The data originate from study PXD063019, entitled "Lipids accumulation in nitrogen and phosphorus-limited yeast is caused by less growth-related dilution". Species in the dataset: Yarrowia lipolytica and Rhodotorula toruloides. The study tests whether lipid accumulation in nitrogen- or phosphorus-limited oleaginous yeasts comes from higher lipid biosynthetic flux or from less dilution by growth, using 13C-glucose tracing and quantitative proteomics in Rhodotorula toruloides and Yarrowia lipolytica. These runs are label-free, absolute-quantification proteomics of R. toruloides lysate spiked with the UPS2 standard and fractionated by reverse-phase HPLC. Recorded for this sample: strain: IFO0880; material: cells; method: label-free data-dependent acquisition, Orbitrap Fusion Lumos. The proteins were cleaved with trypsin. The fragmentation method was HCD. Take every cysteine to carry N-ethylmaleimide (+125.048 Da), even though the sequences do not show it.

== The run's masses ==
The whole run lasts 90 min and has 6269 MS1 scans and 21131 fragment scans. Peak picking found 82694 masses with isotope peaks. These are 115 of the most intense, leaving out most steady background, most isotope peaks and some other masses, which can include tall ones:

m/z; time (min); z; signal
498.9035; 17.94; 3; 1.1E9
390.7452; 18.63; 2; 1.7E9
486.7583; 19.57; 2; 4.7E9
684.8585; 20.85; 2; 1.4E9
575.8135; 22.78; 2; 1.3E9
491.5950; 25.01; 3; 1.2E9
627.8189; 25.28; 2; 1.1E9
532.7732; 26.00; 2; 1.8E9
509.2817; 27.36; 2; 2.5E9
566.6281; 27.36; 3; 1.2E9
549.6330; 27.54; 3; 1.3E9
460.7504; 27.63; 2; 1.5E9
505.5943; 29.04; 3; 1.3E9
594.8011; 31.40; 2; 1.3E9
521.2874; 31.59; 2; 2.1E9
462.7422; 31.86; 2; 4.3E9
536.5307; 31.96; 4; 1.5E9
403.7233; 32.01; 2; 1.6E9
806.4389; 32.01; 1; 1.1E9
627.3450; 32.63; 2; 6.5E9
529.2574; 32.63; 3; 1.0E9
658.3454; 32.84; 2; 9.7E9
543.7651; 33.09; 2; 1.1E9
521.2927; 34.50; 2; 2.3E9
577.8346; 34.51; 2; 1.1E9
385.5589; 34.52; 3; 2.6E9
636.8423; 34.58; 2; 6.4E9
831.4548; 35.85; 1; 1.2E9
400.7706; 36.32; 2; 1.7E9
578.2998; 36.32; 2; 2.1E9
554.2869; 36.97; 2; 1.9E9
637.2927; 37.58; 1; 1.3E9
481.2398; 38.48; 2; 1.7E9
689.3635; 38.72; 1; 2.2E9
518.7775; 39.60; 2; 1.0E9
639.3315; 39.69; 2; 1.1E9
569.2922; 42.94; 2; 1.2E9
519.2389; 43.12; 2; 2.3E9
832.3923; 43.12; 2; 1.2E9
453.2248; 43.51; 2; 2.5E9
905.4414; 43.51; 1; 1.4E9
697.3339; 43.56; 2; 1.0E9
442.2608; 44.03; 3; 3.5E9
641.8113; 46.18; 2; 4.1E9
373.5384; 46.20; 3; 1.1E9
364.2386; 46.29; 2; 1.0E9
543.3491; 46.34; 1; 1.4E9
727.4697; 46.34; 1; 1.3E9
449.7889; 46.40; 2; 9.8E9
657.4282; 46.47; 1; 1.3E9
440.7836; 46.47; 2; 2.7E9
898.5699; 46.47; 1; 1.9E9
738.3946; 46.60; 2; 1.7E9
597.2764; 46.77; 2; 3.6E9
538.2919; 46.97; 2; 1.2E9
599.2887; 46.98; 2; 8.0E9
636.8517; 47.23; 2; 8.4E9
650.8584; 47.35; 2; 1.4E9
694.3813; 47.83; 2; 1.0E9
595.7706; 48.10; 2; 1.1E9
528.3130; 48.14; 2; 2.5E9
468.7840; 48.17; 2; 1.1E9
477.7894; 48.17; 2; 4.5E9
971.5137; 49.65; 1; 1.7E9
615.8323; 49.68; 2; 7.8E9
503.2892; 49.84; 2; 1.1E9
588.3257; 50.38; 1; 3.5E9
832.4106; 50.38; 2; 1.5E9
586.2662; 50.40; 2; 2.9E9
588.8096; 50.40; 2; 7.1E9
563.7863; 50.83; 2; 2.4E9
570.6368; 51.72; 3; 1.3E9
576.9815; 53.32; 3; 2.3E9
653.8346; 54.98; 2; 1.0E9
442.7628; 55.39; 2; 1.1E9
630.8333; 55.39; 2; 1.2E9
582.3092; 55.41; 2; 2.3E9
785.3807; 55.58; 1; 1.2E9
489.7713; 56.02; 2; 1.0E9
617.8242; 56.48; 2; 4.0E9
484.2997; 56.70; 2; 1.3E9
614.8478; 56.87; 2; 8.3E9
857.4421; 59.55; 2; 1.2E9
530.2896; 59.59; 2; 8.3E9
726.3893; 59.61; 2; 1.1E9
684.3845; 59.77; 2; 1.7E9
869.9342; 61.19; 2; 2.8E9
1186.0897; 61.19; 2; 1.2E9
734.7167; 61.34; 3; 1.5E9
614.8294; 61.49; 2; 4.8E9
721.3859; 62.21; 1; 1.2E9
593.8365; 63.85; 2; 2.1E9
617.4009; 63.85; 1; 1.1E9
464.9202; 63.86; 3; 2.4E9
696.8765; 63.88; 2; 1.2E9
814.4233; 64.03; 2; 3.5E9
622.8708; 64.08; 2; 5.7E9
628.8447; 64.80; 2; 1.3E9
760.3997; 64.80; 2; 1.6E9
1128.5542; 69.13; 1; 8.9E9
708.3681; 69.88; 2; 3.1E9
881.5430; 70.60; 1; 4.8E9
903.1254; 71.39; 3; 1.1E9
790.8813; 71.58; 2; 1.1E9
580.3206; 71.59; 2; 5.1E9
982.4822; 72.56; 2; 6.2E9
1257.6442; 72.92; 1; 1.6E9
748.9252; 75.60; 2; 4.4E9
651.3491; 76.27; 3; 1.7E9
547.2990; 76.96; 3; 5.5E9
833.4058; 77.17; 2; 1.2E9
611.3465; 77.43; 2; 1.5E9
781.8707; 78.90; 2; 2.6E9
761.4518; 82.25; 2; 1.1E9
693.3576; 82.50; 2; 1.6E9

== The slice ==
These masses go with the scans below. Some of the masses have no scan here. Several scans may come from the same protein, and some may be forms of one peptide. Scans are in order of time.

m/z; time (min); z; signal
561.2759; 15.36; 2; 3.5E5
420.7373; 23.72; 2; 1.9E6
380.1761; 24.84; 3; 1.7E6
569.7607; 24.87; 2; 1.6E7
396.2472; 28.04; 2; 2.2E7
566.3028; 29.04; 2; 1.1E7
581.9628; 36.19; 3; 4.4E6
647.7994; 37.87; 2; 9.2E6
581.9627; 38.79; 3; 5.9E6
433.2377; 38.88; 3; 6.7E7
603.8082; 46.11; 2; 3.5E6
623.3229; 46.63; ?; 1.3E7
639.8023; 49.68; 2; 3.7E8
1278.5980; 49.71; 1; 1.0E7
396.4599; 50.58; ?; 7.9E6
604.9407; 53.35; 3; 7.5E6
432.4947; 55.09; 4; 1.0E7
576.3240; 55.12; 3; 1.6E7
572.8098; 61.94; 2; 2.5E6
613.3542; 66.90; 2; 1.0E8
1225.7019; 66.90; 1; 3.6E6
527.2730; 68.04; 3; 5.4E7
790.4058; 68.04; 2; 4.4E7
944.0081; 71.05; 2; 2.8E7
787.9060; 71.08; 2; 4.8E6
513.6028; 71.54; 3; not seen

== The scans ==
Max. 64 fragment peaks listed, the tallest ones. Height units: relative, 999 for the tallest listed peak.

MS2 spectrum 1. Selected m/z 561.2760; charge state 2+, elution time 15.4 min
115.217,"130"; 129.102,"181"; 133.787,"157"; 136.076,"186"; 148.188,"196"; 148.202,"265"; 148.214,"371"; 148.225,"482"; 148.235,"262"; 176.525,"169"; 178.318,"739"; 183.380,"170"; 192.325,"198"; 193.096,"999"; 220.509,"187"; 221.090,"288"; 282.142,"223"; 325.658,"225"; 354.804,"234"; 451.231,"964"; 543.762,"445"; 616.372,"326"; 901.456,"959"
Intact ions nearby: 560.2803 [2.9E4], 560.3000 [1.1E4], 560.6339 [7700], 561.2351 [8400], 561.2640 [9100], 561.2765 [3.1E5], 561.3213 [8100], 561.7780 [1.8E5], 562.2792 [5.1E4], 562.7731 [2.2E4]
Top hit: unknown

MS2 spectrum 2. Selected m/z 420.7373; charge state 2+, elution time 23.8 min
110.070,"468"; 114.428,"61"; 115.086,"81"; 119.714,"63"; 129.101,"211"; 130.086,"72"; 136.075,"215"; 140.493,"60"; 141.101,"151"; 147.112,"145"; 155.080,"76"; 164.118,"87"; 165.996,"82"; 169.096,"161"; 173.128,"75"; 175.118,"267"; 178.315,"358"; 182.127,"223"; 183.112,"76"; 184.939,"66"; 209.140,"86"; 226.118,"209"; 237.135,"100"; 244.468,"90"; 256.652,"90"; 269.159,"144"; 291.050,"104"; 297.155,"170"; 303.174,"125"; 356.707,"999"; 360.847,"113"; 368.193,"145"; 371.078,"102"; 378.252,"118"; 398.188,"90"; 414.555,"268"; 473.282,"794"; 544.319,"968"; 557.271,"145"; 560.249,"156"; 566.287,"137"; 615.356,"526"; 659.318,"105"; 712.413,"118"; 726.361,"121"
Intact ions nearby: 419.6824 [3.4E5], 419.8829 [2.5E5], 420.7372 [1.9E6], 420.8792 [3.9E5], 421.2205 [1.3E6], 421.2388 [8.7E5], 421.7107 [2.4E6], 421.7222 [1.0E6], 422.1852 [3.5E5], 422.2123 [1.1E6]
Top hit: AGPAAGLAGR
Match probability: 95%
Source protein: BY PROTMAP: gi|472581191|gb|EMS18940.1| zinc finger, RING-type protein [Rhodosporidium toruloides NP11] gi|647402837|emb|CDR49039.1| RHTO0S22e01816g1_1 [Rhodosporidium toruloides] (FGENESH: predicted gene_15.140, A0A0K3CPT8)
Peak identities:
m/z 141.101: internal PA-CO
m/z 155.080: internal GP
m/z 169.096: internal PA
m/z 175.118: y1
m/z 226.118: b3
m/z 269.159: a4
m/z 297.155: b4
m/z 303.174: y3
m/z 356.707: y8++
m/z 368.193: b5
m/z 473.282: y5
m/z 544.319: y6
m/z 615.356: y7
m/z 712.413: y8

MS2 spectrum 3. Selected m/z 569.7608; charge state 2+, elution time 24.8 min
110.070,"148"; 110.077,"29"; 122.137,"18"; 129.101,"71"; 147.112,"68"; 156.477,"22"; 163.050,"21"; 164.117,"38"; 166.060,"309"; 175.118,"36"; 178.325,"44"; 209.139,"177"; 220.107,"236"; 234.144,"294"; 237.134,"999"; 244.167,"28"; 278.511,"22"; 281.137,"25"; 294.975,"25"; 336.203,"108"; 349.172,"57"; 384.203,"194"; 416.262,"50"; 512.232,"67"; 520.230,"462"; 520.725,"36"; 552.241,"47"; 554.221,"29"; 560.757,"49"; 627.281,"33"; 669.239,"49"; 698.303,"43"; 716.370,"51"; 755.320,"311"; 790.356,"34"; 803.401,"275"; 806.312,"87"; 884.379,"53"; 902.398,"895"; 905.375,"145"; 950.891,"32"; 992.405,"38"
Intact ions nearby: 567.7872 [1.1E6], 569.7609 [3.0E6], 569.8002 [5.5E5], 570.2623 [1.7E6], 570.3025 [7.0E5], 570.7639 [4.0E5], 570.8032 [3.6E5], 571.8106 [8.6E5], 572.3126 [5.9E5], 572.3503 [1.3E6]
Top hit: VHFGGEYDSK
Match probability: 99%
Source protein: Alpha/Beta hydrolase fold (FGENESH: predicted gene_2.50, A0A0K3C948)
Peak identities:
m/z 110.070: Imm-H
m/z 129.101: y1-H2O
m/z 147.112: y1
m/z 209.139: a2
m/z 234.144: y2
m/z 237.134: b2
m/z 349.172: y3
m/z 384.203: b3
m/z 512.232: y4
m/z 520.230: y9++
m/z 560.757: p-H2O++
m/z 627.281: b6
m/z 698.303: y6
m/z 755.320: y7
m/z 790.356: b7
m/z 884.379: y8-H2O
m/z 902.398: y8
m/z 905.375: b8
m/z 992.405: b9

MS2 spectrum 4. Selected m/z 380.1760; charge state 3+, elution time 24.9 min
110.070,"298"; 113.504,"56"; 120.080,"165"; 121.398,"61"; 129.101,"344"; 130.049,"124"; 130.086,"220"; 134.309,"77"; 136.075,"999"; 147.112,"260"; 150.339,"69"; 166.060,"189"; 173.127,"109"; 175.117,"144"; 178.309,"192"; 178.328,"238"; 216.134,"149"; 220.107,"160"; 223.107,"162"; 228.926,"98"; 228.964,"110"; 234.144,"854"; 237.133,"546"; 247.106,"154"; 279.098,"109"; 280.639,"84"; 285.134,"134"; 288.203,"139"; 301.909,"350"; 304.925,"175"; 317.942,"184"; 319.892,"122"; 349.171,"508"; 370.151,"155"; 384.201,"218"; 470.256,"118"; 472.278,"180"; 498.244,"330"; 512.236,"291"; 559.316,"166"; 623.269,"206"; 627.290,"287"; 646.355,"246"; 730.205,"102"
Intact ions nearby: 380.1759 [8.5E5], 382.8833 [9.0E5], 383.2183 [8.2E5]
The same neutral mass as scan 3, at another charge and at about the same time. The peaks in common include that scan's b2, b3, b6, y1, y2, y3 and y4.
Top hit: VHFGGEYDSK
Match probability: 99%
Source protein: Alpha/Beta hydrolase fold (FGENESH: predicted gene_2.50, A0A0K3C948)
Peak identities:
m/z 110.070: Imm-H
m/z 120.080: Imm-F
m/z 129.101: y1-H2O
m/z 130.086: y1-NH3
m/z 136.075: Imm-Y
m/z 147.112: y1
m/z 216.134: y2-H2O
m/z 234.144: y2
m/z 237.133: b2
m/z 279.098: internal YD
m/z 285.134: internal HF
m/z 349.171: y3
m/z 384.201: b3
m/z 498.244: b5
m/z 512.236: y4
m/z 623.269: y5-H2O
m/z 627.290: b6

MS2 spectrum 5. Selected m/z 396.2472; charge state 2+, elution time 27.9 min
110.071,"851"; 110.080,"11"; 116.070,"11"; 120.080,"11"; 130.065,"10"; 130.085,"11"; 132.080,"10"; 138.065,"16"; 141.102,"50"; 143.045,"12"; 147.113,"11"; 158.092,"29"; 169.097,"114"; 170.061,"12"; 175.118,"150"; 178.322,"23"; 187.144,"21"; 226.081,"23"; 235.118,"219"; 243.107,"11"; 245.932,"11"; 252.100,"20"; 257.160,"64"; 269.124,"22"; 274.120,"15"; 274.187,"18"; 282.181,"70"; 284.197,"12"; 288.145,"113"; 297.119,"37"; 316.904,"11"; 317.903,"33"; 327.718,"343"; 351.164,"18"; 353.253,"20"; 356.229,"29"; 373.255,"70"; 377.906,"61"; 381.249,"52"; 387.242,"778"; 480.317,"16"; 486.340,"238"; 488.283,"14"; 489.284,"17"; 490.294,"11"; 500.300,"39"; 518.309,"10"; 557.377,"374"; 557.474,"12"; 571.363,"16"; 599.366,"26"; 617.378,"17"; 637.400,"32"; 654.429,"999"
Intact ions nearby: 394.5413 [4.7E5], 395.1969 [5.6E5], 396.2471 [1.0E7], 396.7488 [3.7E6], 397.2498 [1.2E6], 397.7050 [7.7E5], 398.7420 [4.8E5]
Top hit: no peptide assigned

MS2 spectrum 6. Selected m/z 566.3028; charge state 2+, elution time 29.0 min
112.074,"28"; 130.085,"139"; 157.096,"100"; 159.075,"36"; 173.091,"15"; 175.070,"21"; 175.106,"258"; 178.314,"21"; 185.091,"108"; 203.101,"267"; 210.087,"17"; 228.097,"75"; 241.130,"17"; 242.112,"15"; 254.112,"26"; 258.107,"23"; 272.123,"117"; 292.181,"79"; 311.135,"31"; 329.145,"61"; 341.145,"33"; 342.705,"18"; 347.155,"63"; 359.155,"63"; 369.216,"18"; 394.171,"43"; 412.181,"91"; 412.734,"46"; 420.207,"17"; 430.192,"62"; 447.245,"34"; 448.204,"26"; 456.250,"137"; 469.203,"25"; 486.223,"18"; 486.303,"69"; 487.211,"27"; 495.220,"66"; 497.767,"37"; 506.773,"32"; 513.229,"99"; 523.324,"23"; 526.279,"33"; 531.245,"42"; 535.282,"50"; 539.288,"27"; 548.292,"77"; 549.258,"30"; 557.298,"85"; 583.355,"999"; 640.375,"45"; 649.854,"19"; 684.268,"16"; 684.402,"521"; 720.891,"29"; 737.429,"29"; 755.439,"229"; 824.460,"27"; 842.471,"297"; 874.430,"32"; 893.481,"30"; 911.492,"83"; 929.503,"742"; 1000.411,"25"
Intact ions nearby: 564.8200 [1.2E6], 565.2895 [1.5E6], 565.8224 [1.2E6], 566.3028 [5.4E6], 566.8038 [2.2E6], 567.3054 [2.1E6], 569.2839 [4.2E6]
Top hit: TTSSATPPTLR
Match probability: 99%
Source protein: BY PROTMAP: gi|342320216|gb|EGU12158.1| transmembrane ATP-binding protein ABC transporter [Rhodotorula glutinis ATCC 204091] (FGENESH: predicted gene_11.173, A0A0K3CRN7)
Peak identities:
m/z 159.075: internal SA
m/z 173.091: internal AT
m/z 175.070: internal SS
m/z 175.106: a2
m/z 185.091: b2-H2O
m/z 203.101: b2
m/z 272.123: b3-H2O
m/z 292.181: y5++
m/z 342.705: y6++
m/z 347.155: internal TSSA
m/z 359.155: b4-H2O
m/z 369.216: y7-H2O++
m/z 412.734: y8-H2O++
m/z 420.207: a5
m/z 430.192: b5-H2O
m/z 448.204: b5
m/z 456.250: y9-H2O++
m/z 486.303: y4
m/z 506.773: y10-H2O++
m/z 531.245: b6-H2O
m/z 557.298: p-H2O++
m/z 583.355: y5
m/z 684.402: y6
m/z 737.429: y7-H2O
m/z 755.439: y7
m/z 824.460: y8-H2O
m/z 842.471: y8
m/z 911.492: y9-H2O
m/z 929.503: y9

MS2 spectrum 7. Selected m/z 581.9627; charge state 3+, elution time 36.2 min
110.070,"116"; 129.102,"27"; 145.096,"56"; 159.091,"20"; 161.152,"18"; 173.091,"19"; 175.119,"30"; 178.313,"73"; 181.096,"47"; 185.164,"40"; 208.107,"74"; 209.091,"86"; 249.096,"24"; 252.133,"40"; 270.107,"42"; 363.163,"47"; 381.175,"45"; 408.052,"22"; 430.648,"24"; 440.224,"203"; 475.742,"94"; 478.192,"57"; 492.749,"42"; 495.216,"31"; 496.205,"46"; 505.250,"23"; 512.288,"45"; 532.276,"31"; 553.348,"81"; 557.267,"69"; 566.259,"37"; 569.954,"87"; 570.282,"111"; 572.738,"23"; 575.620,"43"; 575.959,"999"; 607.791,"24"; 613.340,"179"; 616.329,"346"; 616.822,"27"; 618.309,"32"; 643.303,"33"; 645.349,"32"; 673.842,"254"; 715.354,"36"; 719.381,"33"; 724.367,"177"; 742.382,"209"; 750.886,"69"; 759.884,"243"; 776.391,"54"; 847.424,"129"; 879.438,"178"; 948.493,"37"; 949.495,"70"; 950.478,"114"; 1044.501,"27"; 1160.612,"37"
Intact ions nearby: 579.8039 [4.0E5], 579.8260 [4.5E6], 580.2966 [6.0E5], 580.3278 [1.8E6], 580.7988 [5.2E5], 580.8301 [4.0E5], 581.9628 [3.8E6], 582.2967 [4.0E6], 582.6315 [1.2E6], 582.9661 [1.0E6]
Top hit: QPATDAPLAHETAIH[+15.9949]R
Match probability: 70%
Source protein: RRM domain-containing protein (FGENESH: predicted gene_9.90, A0A0K3CIX2), if the peptide is right
Peak identities:
m/z 110.070: Imm-H
m/z 145.096: internal AT-CO
m/z 173.091: internal AT
m/z 175.119: y1
m/z 208.107: b2-H2O
m/z 209.091: b2-NH3
m/z 381.175: b4-NH3
m/z 440.224: y7++
m/z 475.742: y8++
m/z 492.749: b10-H2O++
m/z 495.216: b5-H2O
m/z 496.205: b5-NH3
m/z 512.288: y4
m/z 557.267: b11-H2O++
m/z 566.259: b6-H2O
m/z 575.959: p-H2O+++
m/z 607.791: b12-H2O++
m/z 613.340: y5
m/z 616.329: y11++
m/z 673.842: y12++
m/z 715.354: y13-H2O++
m/z 724.367: y13++
m/z 742.382: y6
m/z 750.886: y14-H2O++
m/z 759.884: y14++
m/z 776.391: b8-H2O
m/z 847.424: b9-H2O
m/z 879.438: y7
m/z 950.478: y8
m/z 1160.612: y10

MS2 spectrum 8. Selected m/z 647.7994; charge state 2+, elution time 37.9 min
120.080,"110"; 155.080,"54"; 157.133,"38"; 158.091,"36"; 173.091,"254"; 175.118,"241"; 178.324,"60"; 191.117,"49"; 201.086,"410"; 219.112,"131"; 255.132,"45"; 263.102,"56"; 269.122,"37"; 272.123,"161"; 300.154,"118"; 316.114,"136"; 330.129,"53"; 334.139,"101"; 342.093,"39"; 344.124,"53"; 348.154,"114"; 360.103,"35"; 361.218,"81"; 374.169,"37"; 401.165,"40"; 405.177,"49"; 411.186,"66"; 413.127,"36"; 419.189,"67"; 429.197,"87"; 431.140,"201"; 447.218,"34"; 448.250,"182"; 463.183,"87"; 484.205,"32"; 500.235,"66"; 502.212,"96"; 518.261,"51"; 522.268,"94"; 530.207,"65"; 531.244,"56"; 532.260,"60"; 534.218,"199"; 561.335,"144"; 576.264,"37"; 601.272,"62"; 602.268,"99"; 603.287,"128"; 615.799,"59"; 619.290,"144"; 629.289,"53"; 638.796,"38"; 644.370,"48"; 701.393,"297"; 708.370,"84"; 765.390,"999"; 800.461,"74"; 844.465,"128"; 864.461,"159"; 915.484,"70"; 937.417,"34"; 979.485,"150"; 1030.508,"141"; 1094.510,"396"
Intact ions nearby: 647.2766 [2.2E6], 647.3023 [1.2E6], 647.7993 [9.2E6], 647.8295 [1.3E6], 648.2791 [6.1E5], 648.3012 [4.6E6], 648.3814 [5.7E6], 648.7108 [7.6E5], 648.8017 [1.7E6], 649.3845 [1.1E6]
Top hit: AEDDVGM[+15.9949]LSSVR
Match probability: 99%
Source protein: Acyl-protein thioesterase 1 (FGENESH: predicted gene_10.289, A0A0K3CQV7)
Peak identities:
m/z 158.091: y1-NH3
m/z 173.091: a2
m/z 175.118: y1
m/z 201.086: b2
m/z 272.123: internal DVG
m/z 316.114: b3
m/z 330.129: internal DDV
m/z 342.093: internal EDD-H2O
m/z 360.103: internal EDD
m/z 361.218: y3
m/z 405.177: internal GM[+15.9949]LS
m/z 413.127: b4-H2O
m/z 431.140: b4
m/z 448.250: y4
m/z 502.212: a5
m/z 530.207: b5
m/z 561.335: y5
m/z 615.799: p-CH4SO++
m/z 638.796: p-H2O++
m/z 644.370: y6-CH4SO
m/z 701.393: y7-CH4SO
m/z 708.370: y6
m/z 765.390: y7
m/z 800.461: y8-CH4SO
m/z 864.461: y8
m/z 915.484: y9-CH4SO
m/z 979.485: y9
m/z 1030.508: y10-CH4SO
m/z 1094.510: y10

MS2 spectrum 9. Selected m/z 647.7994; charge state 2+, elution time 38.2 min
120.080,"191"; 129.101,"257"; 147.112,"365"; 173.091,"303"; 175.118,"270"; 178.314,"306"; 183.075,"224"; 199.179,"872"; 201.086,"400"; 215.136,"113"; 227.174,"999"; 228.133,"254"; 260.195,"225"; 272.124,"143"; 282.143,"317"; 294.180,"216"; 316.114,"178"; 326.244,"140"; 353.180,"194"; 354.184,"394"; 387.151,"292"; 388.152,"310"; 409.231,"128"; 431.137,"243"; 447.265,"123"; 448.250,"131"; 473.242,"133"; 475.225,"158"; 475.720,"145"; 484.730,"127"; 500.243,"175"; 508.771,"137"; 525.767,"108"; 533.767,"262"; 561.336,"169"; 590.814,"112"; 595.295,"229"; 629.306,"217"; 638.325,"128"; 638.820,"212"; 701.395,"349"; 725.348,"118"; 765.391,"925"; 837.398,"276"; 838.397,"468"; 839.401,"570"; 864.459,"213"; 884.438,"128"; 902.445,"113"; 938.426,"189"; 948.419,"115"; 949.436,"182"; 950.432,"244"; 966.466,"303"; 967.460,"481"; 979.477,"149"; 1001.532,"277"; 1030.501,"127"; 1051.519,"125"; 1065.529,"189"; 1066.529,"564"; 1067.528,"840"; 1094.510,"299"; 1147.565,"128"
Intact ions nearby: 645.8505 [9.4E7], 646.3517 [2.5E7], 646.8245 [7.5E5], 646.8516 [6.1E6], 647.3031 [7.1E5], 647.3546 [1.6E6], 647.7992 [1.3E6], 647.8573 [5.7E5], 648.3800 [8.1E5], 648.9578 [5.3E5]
Same precursor as scan 8 and at about the same time. Shared peaks include scan 8's b4, y1, y4, y5, y7, y8, y9 and y10.
Top hit: AEDDVGM[+15.9949]LSSVR
Match probability: 99%
Source protein: Acyl-protein thioesterase 1 (FGENESH: predicted gene_10.289, A0A0K3CQV7)
Peak identities:
m/z 173.091: a2
m/z 175.118: y1
m/z 183.075: b2-H2O
m/z 201.086: b2
m/z 272.124: internal DVG
m/z 316.114: b3
m/z 387.151: internal DDVG
m/z 431.137: b4
m/z 448.250: y4
m/z 561.336: y5
m/z 701.395: y7-CH4SO
m/z 765.391: y7
m/z 864.459: y8
m/z 979.477: y9
m/z 1094.510: y10

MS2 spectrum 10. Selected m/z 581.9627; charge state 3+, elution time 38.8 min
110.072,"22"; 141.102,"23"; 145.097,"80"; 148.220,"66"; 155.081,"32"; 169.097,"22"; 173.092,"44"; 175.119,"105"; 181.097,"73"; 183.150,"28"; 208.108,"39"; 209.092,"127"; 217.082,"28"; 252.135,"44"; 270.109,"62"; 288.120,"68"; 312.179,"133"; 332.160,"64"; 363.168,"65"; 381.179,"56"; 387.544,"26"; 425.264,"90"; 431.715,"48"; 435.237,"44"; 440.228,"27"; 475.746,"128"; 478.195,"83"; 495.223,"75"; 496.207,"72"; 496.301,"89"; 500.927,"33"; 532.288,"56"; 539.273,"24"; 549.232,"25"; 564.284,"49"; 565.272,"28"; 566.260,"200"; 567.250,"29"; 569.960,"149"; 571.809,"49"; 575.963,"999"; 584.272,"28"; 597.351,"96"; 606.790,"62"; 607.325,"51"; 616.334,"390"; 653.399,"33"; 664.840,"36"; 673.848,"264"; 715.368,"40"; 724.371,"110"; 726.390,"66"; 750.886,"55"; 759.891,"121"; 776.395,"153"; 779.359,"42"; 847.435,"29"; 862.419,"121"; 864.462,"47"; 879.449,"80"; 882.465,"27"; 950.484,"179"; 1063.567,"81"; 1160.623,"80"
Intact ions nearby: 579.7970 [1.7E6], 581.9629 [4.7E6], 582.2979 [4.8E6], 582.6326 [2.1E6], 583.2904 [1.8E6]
Top hit: QPATDAPLAH[+15.9949]ETAIHR
Match probability: 90%
Source protein: RRM domain-containing protein (FGENESH: predicted gene_9.90, A0A0K3CIX2)
Peak identities:
m/z 110.072: Imm-H
m/z 141.102: internal PA-CO
m/z 145.097: internal AT-CO
m/z 155.081: internal AT-H2O
m/z 169.097: internal PA
m/z 173.092: internal AT
m/z 175.119: y1
m/z 208.108: b2-H2O
m/z 209.092: b2-NH3
m/z 217.082: internal TD
m/z 270.109: internal ATD-H2O
m/z 288.120: internal ATD
m/z 312.179: y2
m/z 381.179: b4-NH3
m/z 425.264: y3
m/z 431.715: y7-NH3++
m/z 435.237: internal PLAH[+15.9949]
m/z 440.228: y7++
m/z 475.746: y8++
m/z 495.223: b5-H2O
m/z 496.207: b5-NH3
m/z 496.301: y4
m/z 532.288: y9++
m/z 564.284: internal PLAH[+15.9949]E
m/z 565.272: b11-H2O++
m/z 566.260: b6-H2O
m/z 571.809: y10-H2O++
m/z 575.963: p-H2O+++
m/z 584.272: b6
m/z 597.351: y5
m/z 607.325: y11-H2O++
m/z 616.334: y11++
m/z 664.840: y12-H2O++
m/z 673.848: y12++
m/z 715.368: y13-H2O++
m/z 724.371: y13++
m/z 726.390: y6
m/z 750.886: y14-H2O++
m/z 759.891: y14++
m/z 776.395: b8-H2O
m/z 847.435: b9-H2O
m/z 862.419: y7-NH3
m/z 879.449: y7
m/z 950.484: y8
m/z 1063.567: y9
m/z 1160.623: y10

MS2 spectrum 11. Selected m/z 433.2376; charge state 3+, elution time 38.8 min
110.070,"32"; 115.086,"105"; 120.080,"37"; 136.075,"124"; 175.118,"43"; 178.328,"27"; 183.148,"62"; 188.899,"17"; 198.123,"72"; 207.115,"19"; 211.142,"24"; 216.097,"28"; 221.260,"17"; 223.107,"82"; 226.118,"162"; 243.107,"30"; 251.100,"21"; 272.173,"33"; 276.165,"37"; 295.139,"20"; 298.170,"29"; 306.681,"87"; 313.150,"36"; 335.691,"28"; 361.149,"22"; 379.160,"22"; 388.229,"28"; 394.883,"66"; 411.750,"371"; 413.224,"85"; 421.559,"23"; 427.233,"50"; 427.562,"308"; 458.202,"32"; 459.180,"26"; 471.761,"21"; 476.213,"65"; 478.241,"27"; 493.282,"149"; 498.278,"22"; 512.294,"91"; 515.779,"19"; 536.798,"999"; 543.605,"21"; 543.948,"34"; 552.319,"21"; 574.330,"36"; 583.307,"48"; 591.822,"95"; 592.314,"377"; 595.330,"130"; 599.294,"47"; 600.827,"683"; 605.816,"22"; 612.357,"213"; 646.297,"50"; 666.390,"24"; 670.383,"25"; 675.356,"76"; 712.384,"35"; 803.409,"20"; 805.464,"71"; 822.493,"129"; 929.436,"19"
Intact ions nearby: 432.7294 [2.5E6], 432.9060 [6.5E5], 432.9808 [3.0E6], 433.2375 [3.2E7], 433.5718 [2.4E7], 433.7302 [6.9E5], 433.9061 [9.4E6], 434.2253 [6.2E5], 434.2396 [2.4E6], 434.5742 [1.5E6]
Top hit: no peptide assigned

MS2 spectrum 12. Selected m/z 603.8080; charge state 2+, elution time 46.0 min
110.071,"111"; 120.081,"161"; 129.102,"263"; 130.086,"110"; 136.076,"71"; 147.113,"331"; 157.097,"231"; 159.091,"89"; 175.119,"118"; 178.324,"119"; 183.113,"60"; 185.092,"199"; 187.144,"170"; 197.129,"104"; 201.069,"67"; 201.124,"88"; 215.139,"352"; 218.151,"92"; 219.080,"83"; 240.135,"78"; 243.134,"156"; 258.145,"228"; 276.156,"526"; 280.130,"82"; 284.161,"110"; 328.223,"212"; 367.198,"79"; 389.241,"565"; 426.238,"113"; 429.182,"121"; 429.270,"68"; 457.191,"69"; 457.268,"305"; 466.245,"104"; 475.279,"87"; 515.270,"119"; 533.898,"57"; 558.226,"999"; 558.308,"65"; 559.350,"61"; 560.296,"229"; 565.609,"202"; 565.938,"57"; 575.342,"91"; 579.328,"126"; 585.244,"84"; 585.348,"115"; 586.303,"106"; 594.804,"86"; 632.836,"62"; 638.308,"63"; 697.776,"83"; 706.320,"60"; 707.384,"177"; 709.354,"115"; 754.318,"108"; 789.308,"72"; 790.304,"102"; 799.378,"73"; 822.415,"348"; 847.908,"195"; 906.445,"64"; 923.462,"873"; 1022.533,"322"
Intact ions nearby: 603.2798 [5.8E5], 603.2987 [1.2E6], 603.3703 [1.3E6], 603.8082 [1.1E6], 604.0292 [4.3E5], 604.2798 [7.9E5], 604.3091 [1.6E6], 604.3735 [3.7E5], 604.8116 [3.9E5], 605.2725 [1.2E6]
Top hit: SPVTDQLYQR
Match probability: 99%
Source protein: RRM domain-containing protein (FGENESH: predicted gene_9.90, A0A0K3CIX2)
Peak identities:
m/z 136.076: Imm-Y
m/z 157.097: a2
m/z 175.119: y1
m/z 185.092: b2
m/z 284.161: b3
m/z 367.198: b4-H2O
m/z 466.245: y3
m/z 560.296: y9++
m/z 579.328: y4
m/z 594.804: p-H2O++
m/z 707.384: y5
m/z 822.415: y6
m/z 906.445: y7-NH3
m/z 923.462: y7
m/z 1022.533: y8

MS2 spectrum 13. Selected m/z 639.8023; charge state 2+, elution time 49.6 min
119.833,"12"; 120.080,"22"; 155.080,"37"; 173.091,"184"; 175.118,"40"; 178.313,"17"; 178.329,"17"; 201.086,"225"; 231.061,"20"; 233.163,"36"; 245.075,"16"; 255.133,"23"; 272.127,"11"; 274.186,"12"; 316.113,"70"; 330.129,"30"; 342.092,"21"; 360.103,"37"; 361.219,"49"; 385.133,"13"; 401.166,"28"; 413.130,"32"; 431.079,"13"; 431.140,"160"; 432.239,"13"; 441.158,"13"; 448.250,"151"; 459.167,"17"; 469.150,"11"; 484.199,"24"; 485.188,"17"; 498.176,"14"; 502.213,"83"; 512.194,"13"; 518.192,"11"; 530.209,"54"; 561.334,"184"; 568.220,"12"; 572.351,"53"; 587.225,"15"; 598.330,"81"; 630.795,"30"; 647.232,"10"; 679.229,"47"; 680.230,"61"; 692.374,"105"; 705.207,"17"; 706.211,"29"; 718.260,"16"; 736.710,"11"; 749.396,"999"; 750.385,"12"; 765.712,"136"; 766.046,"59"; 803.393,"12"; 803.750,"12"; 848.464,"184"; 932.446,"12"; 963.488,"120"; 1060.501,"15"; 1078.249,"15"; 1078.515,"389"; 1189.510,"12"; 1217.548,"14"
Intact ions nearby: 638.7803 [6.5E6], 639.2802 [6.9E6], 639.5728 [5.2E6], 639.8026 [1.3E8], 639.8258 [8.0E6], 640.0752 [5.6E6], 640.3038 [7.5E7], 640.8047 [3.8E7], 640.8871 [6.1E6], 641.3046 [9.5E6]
Relative to scan 8, this peptide measures about 15.99 Da lighter. The peaks in common include that scan's b2, b3, b4, b5, y1, y3, y4 and y5. Moved by the same mass: scan 8's y6 to 692.374, y7 to 749.396, y8 to 848.464, y9 to 963.488, y10 to 1078.515.
Top hit: AEDDVGMLSSVR
Match probability: 99%
Source protein: Acyl-protein thioesterase 1 (FGENESH: predicted gene_10.289, A0A0K3CQV7)
Peak identities:
m/z 173.091: a2
m/z 175.118: y1
m/z 201.086: b2
m/z 231.061: internal DD
m/z 245.075: internal ED
m/z 274.186: y2
m/z 316.113: b3
m/z 330.129: internal DDV
m/z 342.092: internal EDD-H2O
m/z 360.103: internal EDD
m/z 361.219: y3
m/z 413.130: b4-H2O
m/z 431.140: b4
m/z 448.250: y4
m/z 459.167: internal EDDV
m/z 502.213: a5
m/z 512.194: b5-H2O
m/z 530.209: b5
m/z 561.334: y5
m/z 587.225: b6
m/z 630.795: p-H2O++
m/z 692.374: y6
m/z 749.396: y7
m/z 848.464: y8
m/z 963.488: y9
m/z 1060.501: y10-H2O
m/z 1078.515: y10

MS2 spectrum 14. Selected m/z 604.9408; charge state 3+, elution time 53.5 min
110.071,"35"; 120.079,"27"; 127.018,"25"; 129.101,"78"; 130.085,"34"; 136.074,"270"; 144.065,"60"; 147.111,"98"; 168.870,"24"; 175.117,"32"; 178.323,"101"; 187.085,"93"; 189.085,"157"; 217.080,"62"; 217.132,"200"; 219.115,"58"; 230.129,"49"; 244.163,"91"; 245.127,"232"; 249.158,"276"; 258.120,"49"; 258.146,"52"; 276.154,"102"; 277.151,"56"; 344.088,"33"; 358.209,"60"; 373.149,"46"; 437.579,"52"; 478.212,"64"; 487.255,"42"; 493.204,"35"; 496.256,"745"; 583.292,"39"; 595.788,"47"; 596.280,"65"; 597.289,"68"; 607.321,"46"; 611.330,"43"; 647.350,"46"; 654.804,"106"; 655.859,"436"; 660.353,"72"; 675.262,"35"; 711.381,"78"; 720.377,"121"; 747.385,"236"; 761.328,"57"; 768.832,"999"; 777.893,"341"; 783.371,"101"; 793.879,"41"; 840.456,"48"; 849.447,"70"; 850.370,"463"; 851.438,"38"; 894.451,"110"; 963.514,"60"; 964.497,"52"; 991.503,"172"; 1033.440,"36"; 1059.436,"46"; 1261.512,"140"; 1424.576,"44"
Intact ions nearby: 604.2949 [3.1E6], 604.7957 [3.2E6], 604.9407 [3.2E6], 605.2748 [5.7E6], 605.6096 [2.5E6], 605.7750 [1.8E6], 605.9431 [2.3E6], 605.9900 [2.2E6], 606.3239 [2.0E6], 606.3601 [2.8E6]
Top hit: LYCDIYRPADSDEK
Match probability: 99%
Source protein: Alpha/Beta hydrolase fold (FGENESH: predicted gene_2.50, A0A0K3C948)
Peak identities:
m/z 129.101: y1-H2O
m/z 130.085: y1-NH3
m/z 136.074: Imm-Y
m/z 147.111: y1
m/z 249.158: a2
m/z 258.146: y2-H2O
m/z 276.154: y2
m/z 277.151: b2
m/z 478.212: y4
m/z 597.289: y10++
m/z 654.804: y11++
m/z 761.328: y7
m/z 768.832: y12++
m/z 850.370: y13++

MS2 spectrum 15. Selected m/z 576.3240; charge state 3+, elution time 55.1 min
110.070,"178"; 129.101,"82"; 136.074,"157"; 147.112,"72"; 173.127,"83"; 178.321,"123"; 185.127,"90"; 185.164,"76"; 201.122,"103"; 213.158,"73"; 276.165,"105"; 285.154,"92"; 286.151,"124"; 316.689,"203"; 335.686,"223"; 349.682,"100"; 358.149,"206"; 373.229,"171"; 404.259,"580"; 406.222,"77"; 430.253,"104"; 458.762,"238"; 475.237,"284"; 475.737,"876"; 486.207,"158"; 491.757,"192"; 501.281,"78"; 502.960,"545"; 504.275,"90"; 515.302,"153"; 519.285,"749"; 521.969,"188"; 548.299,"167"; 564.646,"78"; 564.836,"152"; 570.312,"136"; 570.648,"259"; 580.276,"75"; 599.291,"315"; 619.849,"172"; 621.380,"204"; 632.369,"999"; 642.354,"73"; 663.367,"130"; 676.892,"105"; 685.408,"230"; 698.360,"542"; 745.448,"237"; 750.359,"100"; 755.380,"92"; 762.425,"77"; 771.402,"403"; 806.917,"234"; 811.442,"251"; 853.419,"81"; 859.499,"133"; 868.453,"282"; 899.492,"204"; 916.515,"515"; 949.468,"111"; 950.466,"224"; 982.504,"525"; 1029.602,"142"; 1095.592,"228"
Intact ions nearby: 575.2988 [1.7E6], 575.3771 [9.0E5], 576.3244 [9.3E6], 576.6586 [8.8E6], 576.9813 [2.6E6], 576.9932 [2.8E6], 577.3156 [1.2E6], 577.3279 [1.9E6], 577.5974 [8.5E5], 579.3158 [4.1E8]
Top hit: YGHQIVIGNLLDTRK
Match probability: 99%
Source protein: RHTO0S03e10176g1_1 (RHTO0S_03e10176g, A0A061ALQ5)
Peak identities:
m/z 110.070: Imm-H
m/z 129.101: y1-H2O
m/z 136.074: Imm-Y
m/z 147.112: y1
m/z 185.164: internal IV-CO
m/z 213.158: internal IV
m/z 285.154: internal IGN
m/z 316.689: y5++
m/z 349.682: b6++
m/z 358.149: b3
m/z 373.229: y6++
m/z 404.259: y3
m/z 406.222: b7++
m/z 430.253: y7++
m/z 458.762: y8++
m/z 486.207: b4
m/z 491.757: b9++
m/z 501.281: y4-H2O
m/z 502.960: y13+++
m/z 515.302: y9++
m/z 519.285: y4
m/z 521.969: y14+++
m/z 548.299: b10++
m/z 564.836: y10++
m/z 570.312: p-H2O+++
m/z 570.648: p-NH3+++
m/z 599.291: b5
m/z 621.380: y11++
m/z 632.369: y5
m/z 676.892: y12-NH3++
m/z 685.408: y12++
m/z 698.360: b6
m/z 745.448: y6
m/z 811.442: b7
m/z 859.499: y7
m/z 899.492: y8-NH3
m/z 916.515: y8
m/z 982.504: b9
m/z 1029.602: y9
m/z 1095.592: b10

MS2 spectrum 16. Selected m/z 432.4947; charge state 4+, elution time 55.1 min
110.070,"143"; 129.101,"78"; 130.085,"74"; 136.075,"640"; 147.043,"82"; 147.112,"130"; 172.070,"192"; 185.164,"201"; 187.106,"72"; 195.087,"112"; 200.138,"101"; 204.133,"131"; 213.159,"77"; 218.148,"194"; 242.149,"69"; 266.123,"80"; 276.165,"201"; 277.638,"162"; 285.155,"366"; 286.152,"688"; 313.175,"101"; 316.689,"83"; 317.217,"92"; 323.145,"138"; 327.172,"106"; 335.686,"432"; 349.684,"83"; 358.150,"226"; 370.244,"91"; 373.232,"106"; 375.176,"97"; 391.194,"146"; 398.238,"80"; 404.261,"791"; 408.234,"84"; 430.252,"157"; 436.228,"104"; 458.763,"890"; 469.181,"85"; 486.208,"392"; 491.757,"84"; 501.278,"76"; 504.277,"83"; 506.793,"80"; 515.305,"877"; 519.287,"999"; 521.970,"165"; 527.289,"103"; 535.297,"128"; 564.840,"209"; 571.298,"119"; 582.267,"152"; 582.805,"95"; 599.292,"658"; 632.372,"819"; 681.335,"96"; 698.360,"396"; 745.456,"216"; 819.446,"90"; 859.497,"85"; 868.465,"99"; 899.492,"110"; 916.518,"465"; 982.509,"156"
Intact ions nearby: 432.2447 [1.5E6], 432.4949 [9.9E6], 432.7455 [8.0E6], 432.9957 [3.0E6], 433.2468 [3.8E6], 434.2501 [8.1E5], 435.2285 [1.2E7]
Same neutral mass as scan 15, in a different charge state and at about the same time. Recurring here: that scan's y6++, y7, y7++, y8, y8++, y9++, y10++ and y14+++.
Top hit: YGHQIVIGNLLDTRK
Match probability: 99%
Source protein: RHTO0S03e10176g1_1 (RHTO0S_03e10176g, A0A061ALQ5)
Peak identities:
m/z 110.070: Imm-H
m/z 129.101: y1-H2O
m/z 130.085: y1-NH3
m/z 136.075: Imm-Y
m/z 147.112: y1
m/z 172.070: internal GN
m/z 185.164: internal IV-CO
m/z 195.087: internal GH
m/z 213.159: internal IV
m/z 242.149: internal QI
m/z 266.123: internal HQ
m/z 285.155: internal IGN
m/z 316.689: y5++
m/z 323.145: internal GHQ
m/z 349.684: b6++
m/z 358.150: b3
m/z 373.232: y6++
m/z 398.238: internal IGNL
m/z 404.261: y3
m/z 430.252: y7++
m/z 436.228: internal GHQI
m/z 458.763: y8++
m/z 469.181: b4-NH3
m/z 486.208: b4
m/z 491.757: b9++
m/z 501.278: y4-H2O
m/z 506.793: y9-NH3++
m/z 515.305: y9++
m/z 519.287: y4
m/z 521.970: y14+++
m/z 564.840: y10++
m/z 571.298: a5
m/z 582.267: b5-NH3
m/z 599.292: b5
m/z 632.372: y5
m/z 681.335: b6-NH3
m/z 698.360: b6
m/z 745.456: y6
m/z 859.497: y7
m/z 868.465: b8
m/z 899.492: y8-NH3
m/z 916.518: y8
m/z 982.509: b9

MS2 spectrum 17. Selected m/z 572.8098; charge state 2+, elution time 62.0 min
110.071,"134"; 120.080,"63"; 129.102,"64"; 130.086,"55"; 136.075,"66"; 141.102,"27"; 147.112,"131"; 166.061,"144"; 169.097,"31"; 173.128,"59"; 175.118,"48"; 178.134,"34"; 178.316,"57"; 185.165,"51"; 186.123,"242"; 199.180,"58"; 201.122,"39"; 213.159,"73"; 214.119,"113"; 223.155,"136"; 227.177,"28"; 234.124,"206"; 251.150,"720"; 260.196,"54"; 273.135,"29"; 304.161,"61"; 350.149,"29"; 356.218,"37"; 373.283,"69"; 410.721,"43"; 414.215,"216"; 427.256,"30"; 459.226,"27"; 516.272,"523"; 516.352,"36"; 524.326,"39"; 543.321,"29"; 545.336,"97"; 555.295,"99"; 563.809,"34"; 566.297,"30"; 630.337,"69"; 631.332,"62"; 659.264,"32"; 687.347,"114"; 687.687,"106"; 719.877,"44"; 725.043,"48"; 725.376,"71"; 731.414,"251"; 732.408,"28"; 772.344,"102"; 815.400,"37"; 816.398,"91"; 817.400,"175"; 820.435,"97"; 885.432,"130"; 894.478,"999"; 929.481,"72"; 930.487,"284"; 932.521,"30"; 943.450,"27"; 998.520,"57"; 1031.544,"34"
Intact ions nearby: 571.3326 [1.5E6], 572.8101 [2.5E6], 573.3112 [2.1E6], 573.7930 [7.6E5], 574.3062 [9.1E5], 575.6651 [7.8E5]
Top hit: LHYWGDLLK
Match probability: 99%
Source protein: Lipase 2 (Rt10032_c02g1194, A0A511K9X0)
Peak identities:
m/z 110.071: Imm-H
m/z 129.102: y1-H2O
m/z 130.086: y1-NH3
m/z 136.075: Imm-Y
m/z 147.112: y1
m/z 199.180: internal LL-CO
m/z 223.155: a2
m/z 227.177: internal LL
m/z 251.150: b2
m/z 260.196: y2
m/z 350.149: internal YW
m/z 373.283: y3
m/z 414.215: b3
m/z 516.272: y8++
m/z 545.336: y5
m/z 563.809: p-H2O++
m/z 731.414: y6
m/z 772.344: b6
m/z 885.432: b7
m/z 894.478: y7
m/z 998.520: b8
m/z 1031.544: y8

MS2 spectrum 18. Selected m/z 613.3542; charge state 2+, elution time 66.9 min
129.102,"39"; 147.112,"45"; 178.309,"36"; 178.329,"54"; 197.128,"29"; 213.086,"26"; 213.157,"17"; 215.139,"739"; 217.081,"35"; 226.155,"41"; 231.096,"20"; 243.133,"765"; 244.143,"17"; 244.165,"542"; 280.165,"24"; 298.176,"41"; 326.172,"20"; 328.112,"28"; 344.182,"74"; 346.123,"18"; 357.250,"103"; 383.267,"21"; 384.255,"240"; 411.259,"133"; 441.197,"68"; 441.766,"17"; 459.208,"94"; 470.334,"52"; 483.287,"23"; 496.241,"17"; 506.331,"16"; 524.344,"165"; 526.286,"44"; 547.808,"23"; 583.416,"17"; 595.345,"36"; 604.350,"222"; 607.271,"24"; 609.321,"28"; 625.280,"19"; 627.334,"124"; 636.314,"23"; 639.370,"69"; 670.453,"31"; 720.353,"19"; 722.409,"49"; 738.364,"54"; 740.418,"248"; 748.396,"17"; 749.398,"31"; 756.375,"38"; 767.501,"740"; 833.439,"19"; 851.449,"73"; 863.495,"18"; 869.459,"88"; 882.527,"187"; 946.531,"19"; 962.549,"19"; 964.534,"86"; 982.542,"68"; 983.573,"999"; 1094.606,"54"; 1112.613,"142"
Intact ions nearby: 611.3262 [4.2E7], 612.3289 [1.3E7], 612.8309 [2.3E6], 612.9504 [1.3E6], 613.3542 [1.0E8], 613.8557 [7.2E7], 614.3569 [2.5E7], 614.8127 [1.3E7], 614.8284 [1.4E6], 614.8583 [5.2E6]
Top hit: LETDPSILIPK
Match probability: 99%
Source protein: RHTO0S03e10176g1_1 (RHTO0S_03e10176g, A0A061ALQ5)
Peak identities:
m/z 129.102: y1-H2O
m/z 147.112: y1
m/z 213.086: internal DP
m/z 215.139: a2
m/z 217.081: internal TD
m/z 226.155: y2-H2O
m/z 231.096: internal ET
m/z 243.133: b2
m/z 244.165: y2
m/z 280.165: internal PSI-H2O
m/z 298.176: internal PSI
m/z 326.172: b3-H2O
m/z 328.112: internal ETD-H2O
m/z 344.182: b3
m/z 346.123: internal ETD
m/z 357.250: y3
m/z 384.255: y7++
m/z 411.259: internal PSIL
m/z 441.197: b4-H2O
m/z 441.766: y8++
m/z 459.208: b4
m/z 470.334: y4
m/z 483.287: y9-H2O++
m/z 524.344: internal PSILI
m/z 547.808: y10-H2O++
m/z 583.416: y5
m/z 604.350: p-H2O++
m/z 625.280: b6-H2O
m/z 670.453: y6
m/z 738.364: b7-H2O
m/z 756.375: b7
m/z 767.501: y7
m/z 851.449: b8-H2O
m/z 869.459: b8
m/z 882.527: y8
m/z 964.534: b9-H2O
m/z 982.542: b9
m/z 983.573: y9
m/z 1094.606: y10-H2O
m/z 1112.613: y10

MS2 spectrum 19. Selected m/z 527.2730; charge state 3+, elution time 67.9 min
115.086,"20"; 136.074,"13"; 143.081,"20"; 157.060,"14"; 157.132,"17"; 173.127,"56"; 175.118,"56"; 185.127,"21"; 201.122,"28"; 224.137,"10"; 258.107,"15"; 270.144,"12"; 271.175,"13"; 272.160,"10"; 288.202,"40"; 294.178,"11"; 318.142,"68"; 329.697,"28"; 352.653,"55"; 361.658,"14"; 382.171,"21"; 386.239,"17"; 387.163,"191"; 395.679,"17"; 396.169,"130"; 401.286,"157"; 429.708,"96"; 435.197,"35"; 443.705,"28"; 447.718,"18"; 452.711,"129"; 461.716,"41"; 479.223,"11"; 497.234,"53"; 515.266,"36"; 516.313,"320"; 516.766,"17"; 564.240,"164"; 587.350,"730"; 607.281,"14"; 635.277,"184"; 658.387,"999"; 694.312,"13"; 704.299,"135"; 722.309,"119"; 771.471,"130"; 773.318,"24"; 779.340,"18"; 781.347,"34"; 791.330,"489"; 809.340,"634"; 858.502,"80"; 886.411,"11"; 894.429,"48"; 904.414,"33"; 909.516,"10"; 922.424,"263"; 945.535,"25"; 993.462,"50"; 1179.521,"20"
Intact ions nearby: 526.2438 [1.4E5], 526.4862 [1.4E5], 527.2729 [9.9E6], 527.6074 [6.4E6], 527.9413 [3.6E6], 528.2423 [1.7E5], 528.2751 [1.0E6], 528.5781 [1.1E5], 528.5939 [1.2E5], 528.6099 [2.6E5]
Top hit: RYDEASSLAADLLR
Match probability: 99%
Source protein: BY PROTMAP: gi|472580993|gb|EMS18754.1| DnaJ family protein [Rhodosporidium toruloides NP11] gi|647402719|emb|CDR48934.1| RHTO0S21e01970g1_1 [Rhodosporidium toruloides] (FGENESH: predicted gene_9.33, A0A0K3CNS8)
Peak identities:
m/z 115.086: internal AA-CO
m/z 136.074: Imm-Y
m/z 143.081: internal AA
m/z 157.132: internal LA-CO
m/z 173.127: internal SL-CO
m/z 175.118: y1
m/z 185.127: internal LA
m/z 201.122: internal SL
m/z 258.107: internal AAD
m/z 271.175: y2-NH3
m/z 272.160: internal SLA
m/z 288.202: y2
m/z 294.178: y5++
m/z 318.142: b5++
m/z 329.697: y6++
m/z 352.653: b6-H2O++
m/z 361.658: b6++
m/z 386.239: y7++
m/z 396.169: b7-H2O++
m/z 401.286: y3
m/z 435.197: b3
m/z 452.711: b8-H2O++
m/z 461.716: b8++
m/z 497.234: b9++
m/z 516.313: y4
m/z 564.240: b4
m/z 587.350: y5
m/z 607.281: a5
m/z 635.277: b5
m/z 658.387: y6
m/z 694.312: a6
m/z 704.299: b6-H2O
m/z 722.309: b6
m/z 771.471: y7
m/z 781.347: a7
m/z 791.330: b7-H2O
m/z 809.340: b7
m/z 858.502: y8
m/z 894.429: a8
m/z 904.414: b8-H2O
m/z 922.424: b8
m/z 945.535: y9
m/z 993.462: b9
m/z 1179.521: b11

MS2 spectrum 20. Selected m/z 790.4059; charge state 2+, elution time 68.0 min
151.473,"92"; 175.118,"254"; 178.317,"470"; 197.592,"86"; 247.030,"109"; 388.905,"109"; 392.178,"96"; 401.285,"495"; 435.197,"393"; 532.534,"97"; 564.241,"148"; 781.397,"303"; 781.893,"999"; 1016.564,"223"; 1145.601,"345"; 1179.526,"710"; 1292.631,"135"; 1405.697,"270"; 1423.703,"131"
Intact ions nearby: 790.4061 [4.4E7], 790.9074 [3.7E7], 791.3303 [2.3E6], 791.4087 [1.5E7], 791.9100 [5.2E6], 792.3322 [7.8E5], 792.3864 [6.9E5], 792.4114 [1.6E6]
The same neutral mass as scan 19, at another charge and at about the same time. The peaks in common include scan 19's b3, b4, b11, y1 and y3.
Top hit: RYDEASSLAADLLR
Match probability: 90%
Source protein: BY PROTMAP: gi|472580993|gb|EMS18754.1| DnaJ family protein [Rhodosporidium toruloides NP11] gi|647402719|emb|CDR48934.1| RHTO0S21e01970g1_1 [Rhodosporidium toruloides] (FGENESH: predicted gene_9.33, A0A0K3CNS8)
Peak identities:
m/z 175.118: y1
m/z 401.285: y3
m/z 435.197: b3
m/z 564.241: b4
m/z 781.397: p-H2O++
m/z 781.893: p-NH3++
m/z 1016.564: y10
m/z 1145.601: y11
m/z 1179.526: b11
m/z 1292.631: b12
m/z 1405.697: b13
m/z 1423.703: y13

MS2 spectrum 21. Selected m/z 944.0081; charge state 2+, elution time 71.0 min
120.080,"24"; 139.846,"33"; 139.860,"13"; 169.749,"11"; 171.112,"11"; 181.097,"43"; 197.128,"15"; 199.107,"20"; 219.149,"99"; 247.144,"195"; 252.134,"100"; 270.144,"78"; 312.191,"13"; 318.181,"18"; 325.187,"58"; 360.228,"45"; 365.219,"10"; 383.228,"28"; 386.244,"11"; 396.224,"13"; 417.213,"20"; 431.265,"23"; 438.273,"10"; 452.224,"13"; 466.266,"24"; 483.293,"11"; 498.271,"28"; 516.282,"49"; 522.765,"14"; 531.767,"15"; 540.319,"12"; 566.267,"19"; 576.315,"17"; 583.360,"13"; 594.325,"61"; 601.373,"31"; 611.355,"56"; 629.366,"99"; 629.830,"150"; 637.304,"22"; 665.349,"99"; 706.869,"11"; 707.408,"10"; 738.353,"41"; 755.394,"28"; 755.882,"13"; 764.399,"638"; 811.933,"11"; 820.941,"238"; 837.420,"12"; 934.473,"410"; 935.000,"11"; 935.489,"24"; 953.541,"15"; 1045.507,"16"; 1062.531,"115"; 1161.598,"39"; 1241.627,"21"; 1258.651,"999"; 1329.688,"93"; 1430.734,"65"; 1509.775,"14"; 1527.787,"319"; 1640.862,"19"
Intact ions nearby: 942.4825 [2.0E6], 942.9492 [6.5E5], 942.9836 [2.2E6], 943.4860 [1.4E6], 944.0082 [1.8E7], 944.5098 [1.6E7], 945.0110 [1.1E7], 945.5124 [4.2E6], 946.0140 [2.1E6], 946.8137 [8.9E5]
Top hit: FVLPTAPVQPVTANGGYR
Match probability: 99%
Source protein: Acyl-protein thioesterase 1 (FGENESH: predicted gene_10.289, A0A0K3CQV7)
Peak identities:
m/z 120.080: Imm-F
m/z 171.112: internal PT-CO
m/z 181.097: internal PT-H2O
m/z 197.128: internal PV
m/z 199.107: internal PT
m/z 219.149: a2
m/z 247.144: b2
m/z 252.134: internal PTA-H2O
m/z 270.144: internal PTA
m/z 312.191: internal LPT
m/z 325.187: internal PVQ
m/z 360.228: b3
m/z 383.228: internal LPTA
m/z 396.224: internal APVQ
m/z 452.224: y4
m/z 466.266: internal PTAPV
m/z 522.765: y10-H2O++
m/z 531.767: y10++
m/z 540.319: b5-H2O
m/z 566.267: y5
m/z 594.325: internal PTAPVQ
m/z 601.373: a6
m/z 611.355: b6-H2O
m/z 629.366: b6
m/z 629.830: y12++
m/z 637.304: y6
m/z 665.349: y13++
m/z 706.869: y14-H2O++
m/z 738.353: y7
m/z 755.394: y15-H2O++
m/z 755.882: y15-NH3++
m/z 764.399: y15++
m/z 811.933: y16-H2O++
m/z 820.941: y16++
m/z 837.420: y8
m/z 934.473: y9
m/z 935.000: p-H2O++
m/z 935.489: p-NH3++
m/z 953.541: b9
m/z 1045.507: y10-NH3
m/z 1062.531: y10
m/z 1161.598: y11
m/z 1241.627: y12-NH3
m/z 1258.651: y12
m/z 1329.688: y13
m/z 1430.734: y14
m/z 1509.775: y15-H2O
m/z 1527.787: y15
m/z 1640.862: y16

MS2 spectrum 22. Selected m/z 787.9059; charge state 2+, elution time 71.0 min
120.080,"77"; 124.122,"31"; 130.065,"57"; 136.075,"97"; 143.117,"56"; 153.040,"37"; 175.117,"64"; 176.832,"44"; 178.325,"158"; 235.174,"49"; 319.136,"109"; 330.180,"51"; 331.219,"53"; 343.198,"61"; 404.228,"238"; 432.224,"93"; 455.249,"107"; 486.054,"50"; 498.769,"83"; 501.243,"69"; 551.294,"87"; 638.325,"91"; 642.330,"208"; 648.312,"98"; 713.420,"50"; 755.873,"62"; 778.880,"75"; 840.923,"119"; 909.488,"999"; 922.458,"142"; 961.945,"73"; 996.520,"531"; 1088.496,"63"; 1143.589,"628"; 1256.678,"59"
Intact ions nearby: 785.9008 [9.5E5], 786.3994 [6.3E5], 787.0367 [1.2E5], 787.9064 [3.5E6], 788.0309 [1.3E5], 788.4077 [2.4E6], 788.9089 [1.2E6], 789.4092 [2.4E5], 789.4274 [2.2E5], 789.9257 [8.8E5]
Top hit: GFGGIFSPGLGGPGGAAR
Match probability: 90%
Source protein: BY PROTMAP: gi|472581191|gb|EMS18940.1| zinc finger, RING-type protein [Rhodosporidium toruloides NP11] gi|647402837|emb|CDR49039.1| RHTO0S22e01816g1_1 [Rhodosporidium toruloides] (FGENESH: predicted gene_15.140, A0A0K3CPT8)
Peak identities:
m/z 120.080: Imm-F
m/z 175.117: y1
m/z 319.136: b4
m/z 404.228: a5
m/z 432.224: b5
m/z 455.249: y11++
m/z 498.769: y12++
m/z 642.330: y8
m/z 648.312: b7-H2O
m/z 909.488: y11
m/z 996.520: y12
m/z 1143.589: y13
m/z 1256.678: y14

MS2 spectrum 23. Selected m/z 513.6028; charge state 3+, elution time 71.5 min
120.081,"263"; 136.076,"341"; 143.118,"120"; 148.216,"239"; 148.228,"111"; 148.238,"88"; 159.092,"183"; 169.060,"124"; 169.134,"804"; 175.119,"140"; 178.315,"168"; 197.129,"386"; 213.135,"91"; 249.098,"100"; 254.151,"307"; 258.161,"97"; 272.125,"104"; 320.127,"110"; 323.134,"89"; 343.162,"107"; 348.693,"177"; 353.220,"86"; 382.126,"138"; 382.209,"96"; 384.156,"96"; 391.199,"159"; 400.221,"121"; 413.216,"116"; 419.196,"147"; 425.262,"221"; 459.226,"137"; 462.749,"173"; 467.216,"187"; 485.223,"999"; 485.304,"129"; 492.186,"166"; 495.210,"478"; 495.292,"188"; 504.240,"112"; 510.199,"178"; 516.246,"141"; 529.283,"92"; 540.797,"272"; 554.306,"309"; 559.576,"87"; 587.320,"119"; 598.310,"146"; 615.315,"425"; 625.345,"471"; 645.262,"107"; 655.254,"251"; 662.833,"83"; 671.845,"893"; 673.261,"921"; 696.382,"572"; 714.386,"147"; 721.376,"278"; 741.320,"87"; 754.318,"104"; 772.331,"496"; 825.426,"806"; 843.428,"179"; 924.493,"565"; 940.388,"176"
Top hit: PVFDGVVEAAEHIR
Match probability: 99%
Source protein: RRM domain-containing protein (FGENESH: predicted gene_9.90, A0A0K3CIX2)
Peak identities:
m/z 120.081: Imm-F
m/z 169.134: a2
m/z 175.119: y1
m/z 197.129: b2
m/z 213.135: y3++
m/z 272.125: internal DGV
m/z 320.127: internal FDG
m/z 348.693: y6++
m/z 413.216: y7++
m/z 419.196: internal VFDG
m/z 425.262: y3
m/z 459.226: b4
m/z 462.749: y8++
m/z 516.246: b5
m/z 540.797: y10++
m/z 554.306: y4
m/z 587.320: a6
m/z 598.310: y11++
m/z 615.315: b6
m/z 625.345: y5
m/z 662.833: y12-H2O++
m/z 671.845: y12++
m/z 696.382: y6
m/z 714.386: b7
m/z 721.376: y13++
m/z 825.426: y7
m/z 843.428: b8
m/z 924.493: y8

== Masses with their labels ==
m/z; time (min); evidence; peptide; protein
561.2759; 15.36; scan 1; unassigned; -
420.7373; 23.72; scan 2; AGPAAGLAGR; BY PROTMAP: gi|472581191|gb|EMS18940.1| zinc finger, RING-type protein [Rhodosporidium toruloides NP11] gi|647402837|emb|CDR49039.1| RHTO0S22e01816g1_1 [Rhodosporidium toruloides] (A0A0K3CPT8)
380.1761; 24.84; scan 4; VHFGGEYDSK; Alpha/Beta hydrolase fold (A0A0K3C948)
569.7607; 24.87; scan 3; VHFGGEYDSK; Alpha/Beta hydrolase fold (A0A0K3C948)
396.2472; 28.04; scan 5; unassigned; -
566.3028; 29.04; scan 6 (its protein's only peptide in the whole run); TTSSATPPTLR; BY PROTMAP: gi|342320216|gb|EGU12158.1| transmembrane ATP-binding protein ABC transporter [Rhodotorula glutinis ATCC 204091] (A0A0K3CRN7) (rests on one peptide)
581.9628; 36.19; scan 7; QPATDAPLAHETAIH[+15.9949]R (uncertain); RRM domain-containing protein (A0A0K3CIX2), if the peptide is right
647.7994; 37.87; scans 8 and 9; AEDDVGM[+15.9949]LSSVR; Acyl-protein thioesterase 1 (A0A0K3CQV7)
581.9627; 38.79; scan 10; QPATDAPLAH[+15.9949]ETAIHR; RRM domain-containing protein (A0A0K3CIX2)
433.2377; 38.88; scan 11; unassigned; -
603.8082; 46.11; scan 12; SPVTDQLYQR; RRM domain-containing protein (A0A0K3CIX2)
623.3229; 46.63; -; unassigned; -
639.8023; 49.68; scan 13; AEDDVGMLSSVR; Acyl-protein thioesterase 1 (A0A0K3CQV7)
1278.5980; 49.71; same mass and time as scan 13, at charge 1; AEDDVGMLSSVR; Acyl-protein thioesterase 1 (A0A0K3CQV7)
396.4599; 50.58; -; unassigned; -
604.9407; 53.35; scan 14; LYCDIYRPADSDEK; Alpha/Beta hydrolase fold (A0A0K3C948)
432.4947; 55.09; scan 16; YGHQIVIGNLLDTRK; RHTO0S03e10176g1_1 (A0A061ALQ5)
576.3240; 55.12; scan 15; YGHQIVIGNLLDTRK; RHTO0S03e10176g1_1 (A0A061ALQ5)
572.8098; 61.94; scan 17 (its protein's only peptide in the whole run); LHYWGDLLK; Lipase 2 (A0A511K9X0) (rests on one peptide)
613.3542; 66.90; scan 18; LETDPSILIPK; RHTO0S03e10176g1_1 (A0A061ALQ5)
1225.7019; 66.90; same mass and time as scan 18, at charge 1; LETDPSILIPK; RHTO0S03e10176g1_1 (A0A061ALQ5)
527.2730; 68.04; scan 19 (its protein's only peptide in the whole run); RYDEASSLAADLLR; BY PROTMAP: gi|472580993|gb|EMS18754.1| DnaJ family protein [Rhodosporidium toruloides NP11] gi|647402719|emb|CDR48934.1| RHTO0S21e01970g1_1 [Rhodosporidium toruloides] (A0A0K3CNS8) (rests on one peptide)
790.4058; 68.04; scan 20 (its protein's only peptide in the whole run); RYDEASSLAADLLR; BY PROTMAP: gi|472580993|gb|EMS18754.1| DnaJ family protein [Rhodosporidium toruloides NP11] gi|647402719|emb|CDR48934.1| RHTO0S21e01970g1_1 [Rhodosporidium toruloides] (A0A0K3CNS8) (rests on one peptide)
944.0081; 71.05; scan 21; FVLPTAPVQPVTANGGYR; Acyl-protein thioesterase 1 (A0A0K3CQV7)
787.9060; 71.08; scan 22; GFGGIFSPGLGGPGGAAR; BY PROTMAP: gi|472581191|gb|EMS18940.1| zinc finger, RING-type protein [Rhodosporidium toruloides NP11] gi|647402837|emb|CDR49039.1| RHTO0S22e01816g1_1 [Rhodosporidium toruloides] (A0A0K3CPT8)
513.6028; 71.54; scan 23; PVFDGVVEAAEHIR; RRM domain-containing protein (A0A0K3CIX2)

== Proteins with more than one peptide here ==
- Scans 2 and 22: 2 peptides of BY PROTMAP: gi|472581191|gb|EMS18940.1| zinc finger, RING-type protein [Rhodosporidium toruloides NP11] gi|647402837|emb|CDR49039.1| RHTO0S22e01816g1_1 [Rhodosporidium toruloides] (FGENESH: predicted gene_15.140, A0A0K3CPT8). These scans cover residues 326-353 of its 638 residues.
- Scans 3, 4 and 14: 2 peptides of Alpha/Beta hydrolase fold (FGENESH: predicted gene_2.50, A0A0K3C948). These scans cover residues 70-83 and 579-588 of its 597 residues.
- Scans 8, 9, 13 and 21: 2 peptides of Acyl-protein thioesterase 1 (FGENESH: predicted gene_10.289, A0A0K3CQV7). These scans cover residues 48-65 and 82-93 of its 229 residues.
- Scans 10, 12 and 23: 3 peptides of RRM domain-containing protein (FGENESH: predicted gene_9.90, A0A0K3CIX2). These scans cover residues 551-566, 669-678 and 738-751 of its 804 residues. Scan 7 may belong here too.
- Scans 15, 16 and 18: 2 peptides of RHTO0S03e10176g1_1 (RHTO0S_03e10176g, A0A061ALQ5). These scans cover residues 301-311 and 319-333 of its 381 residues.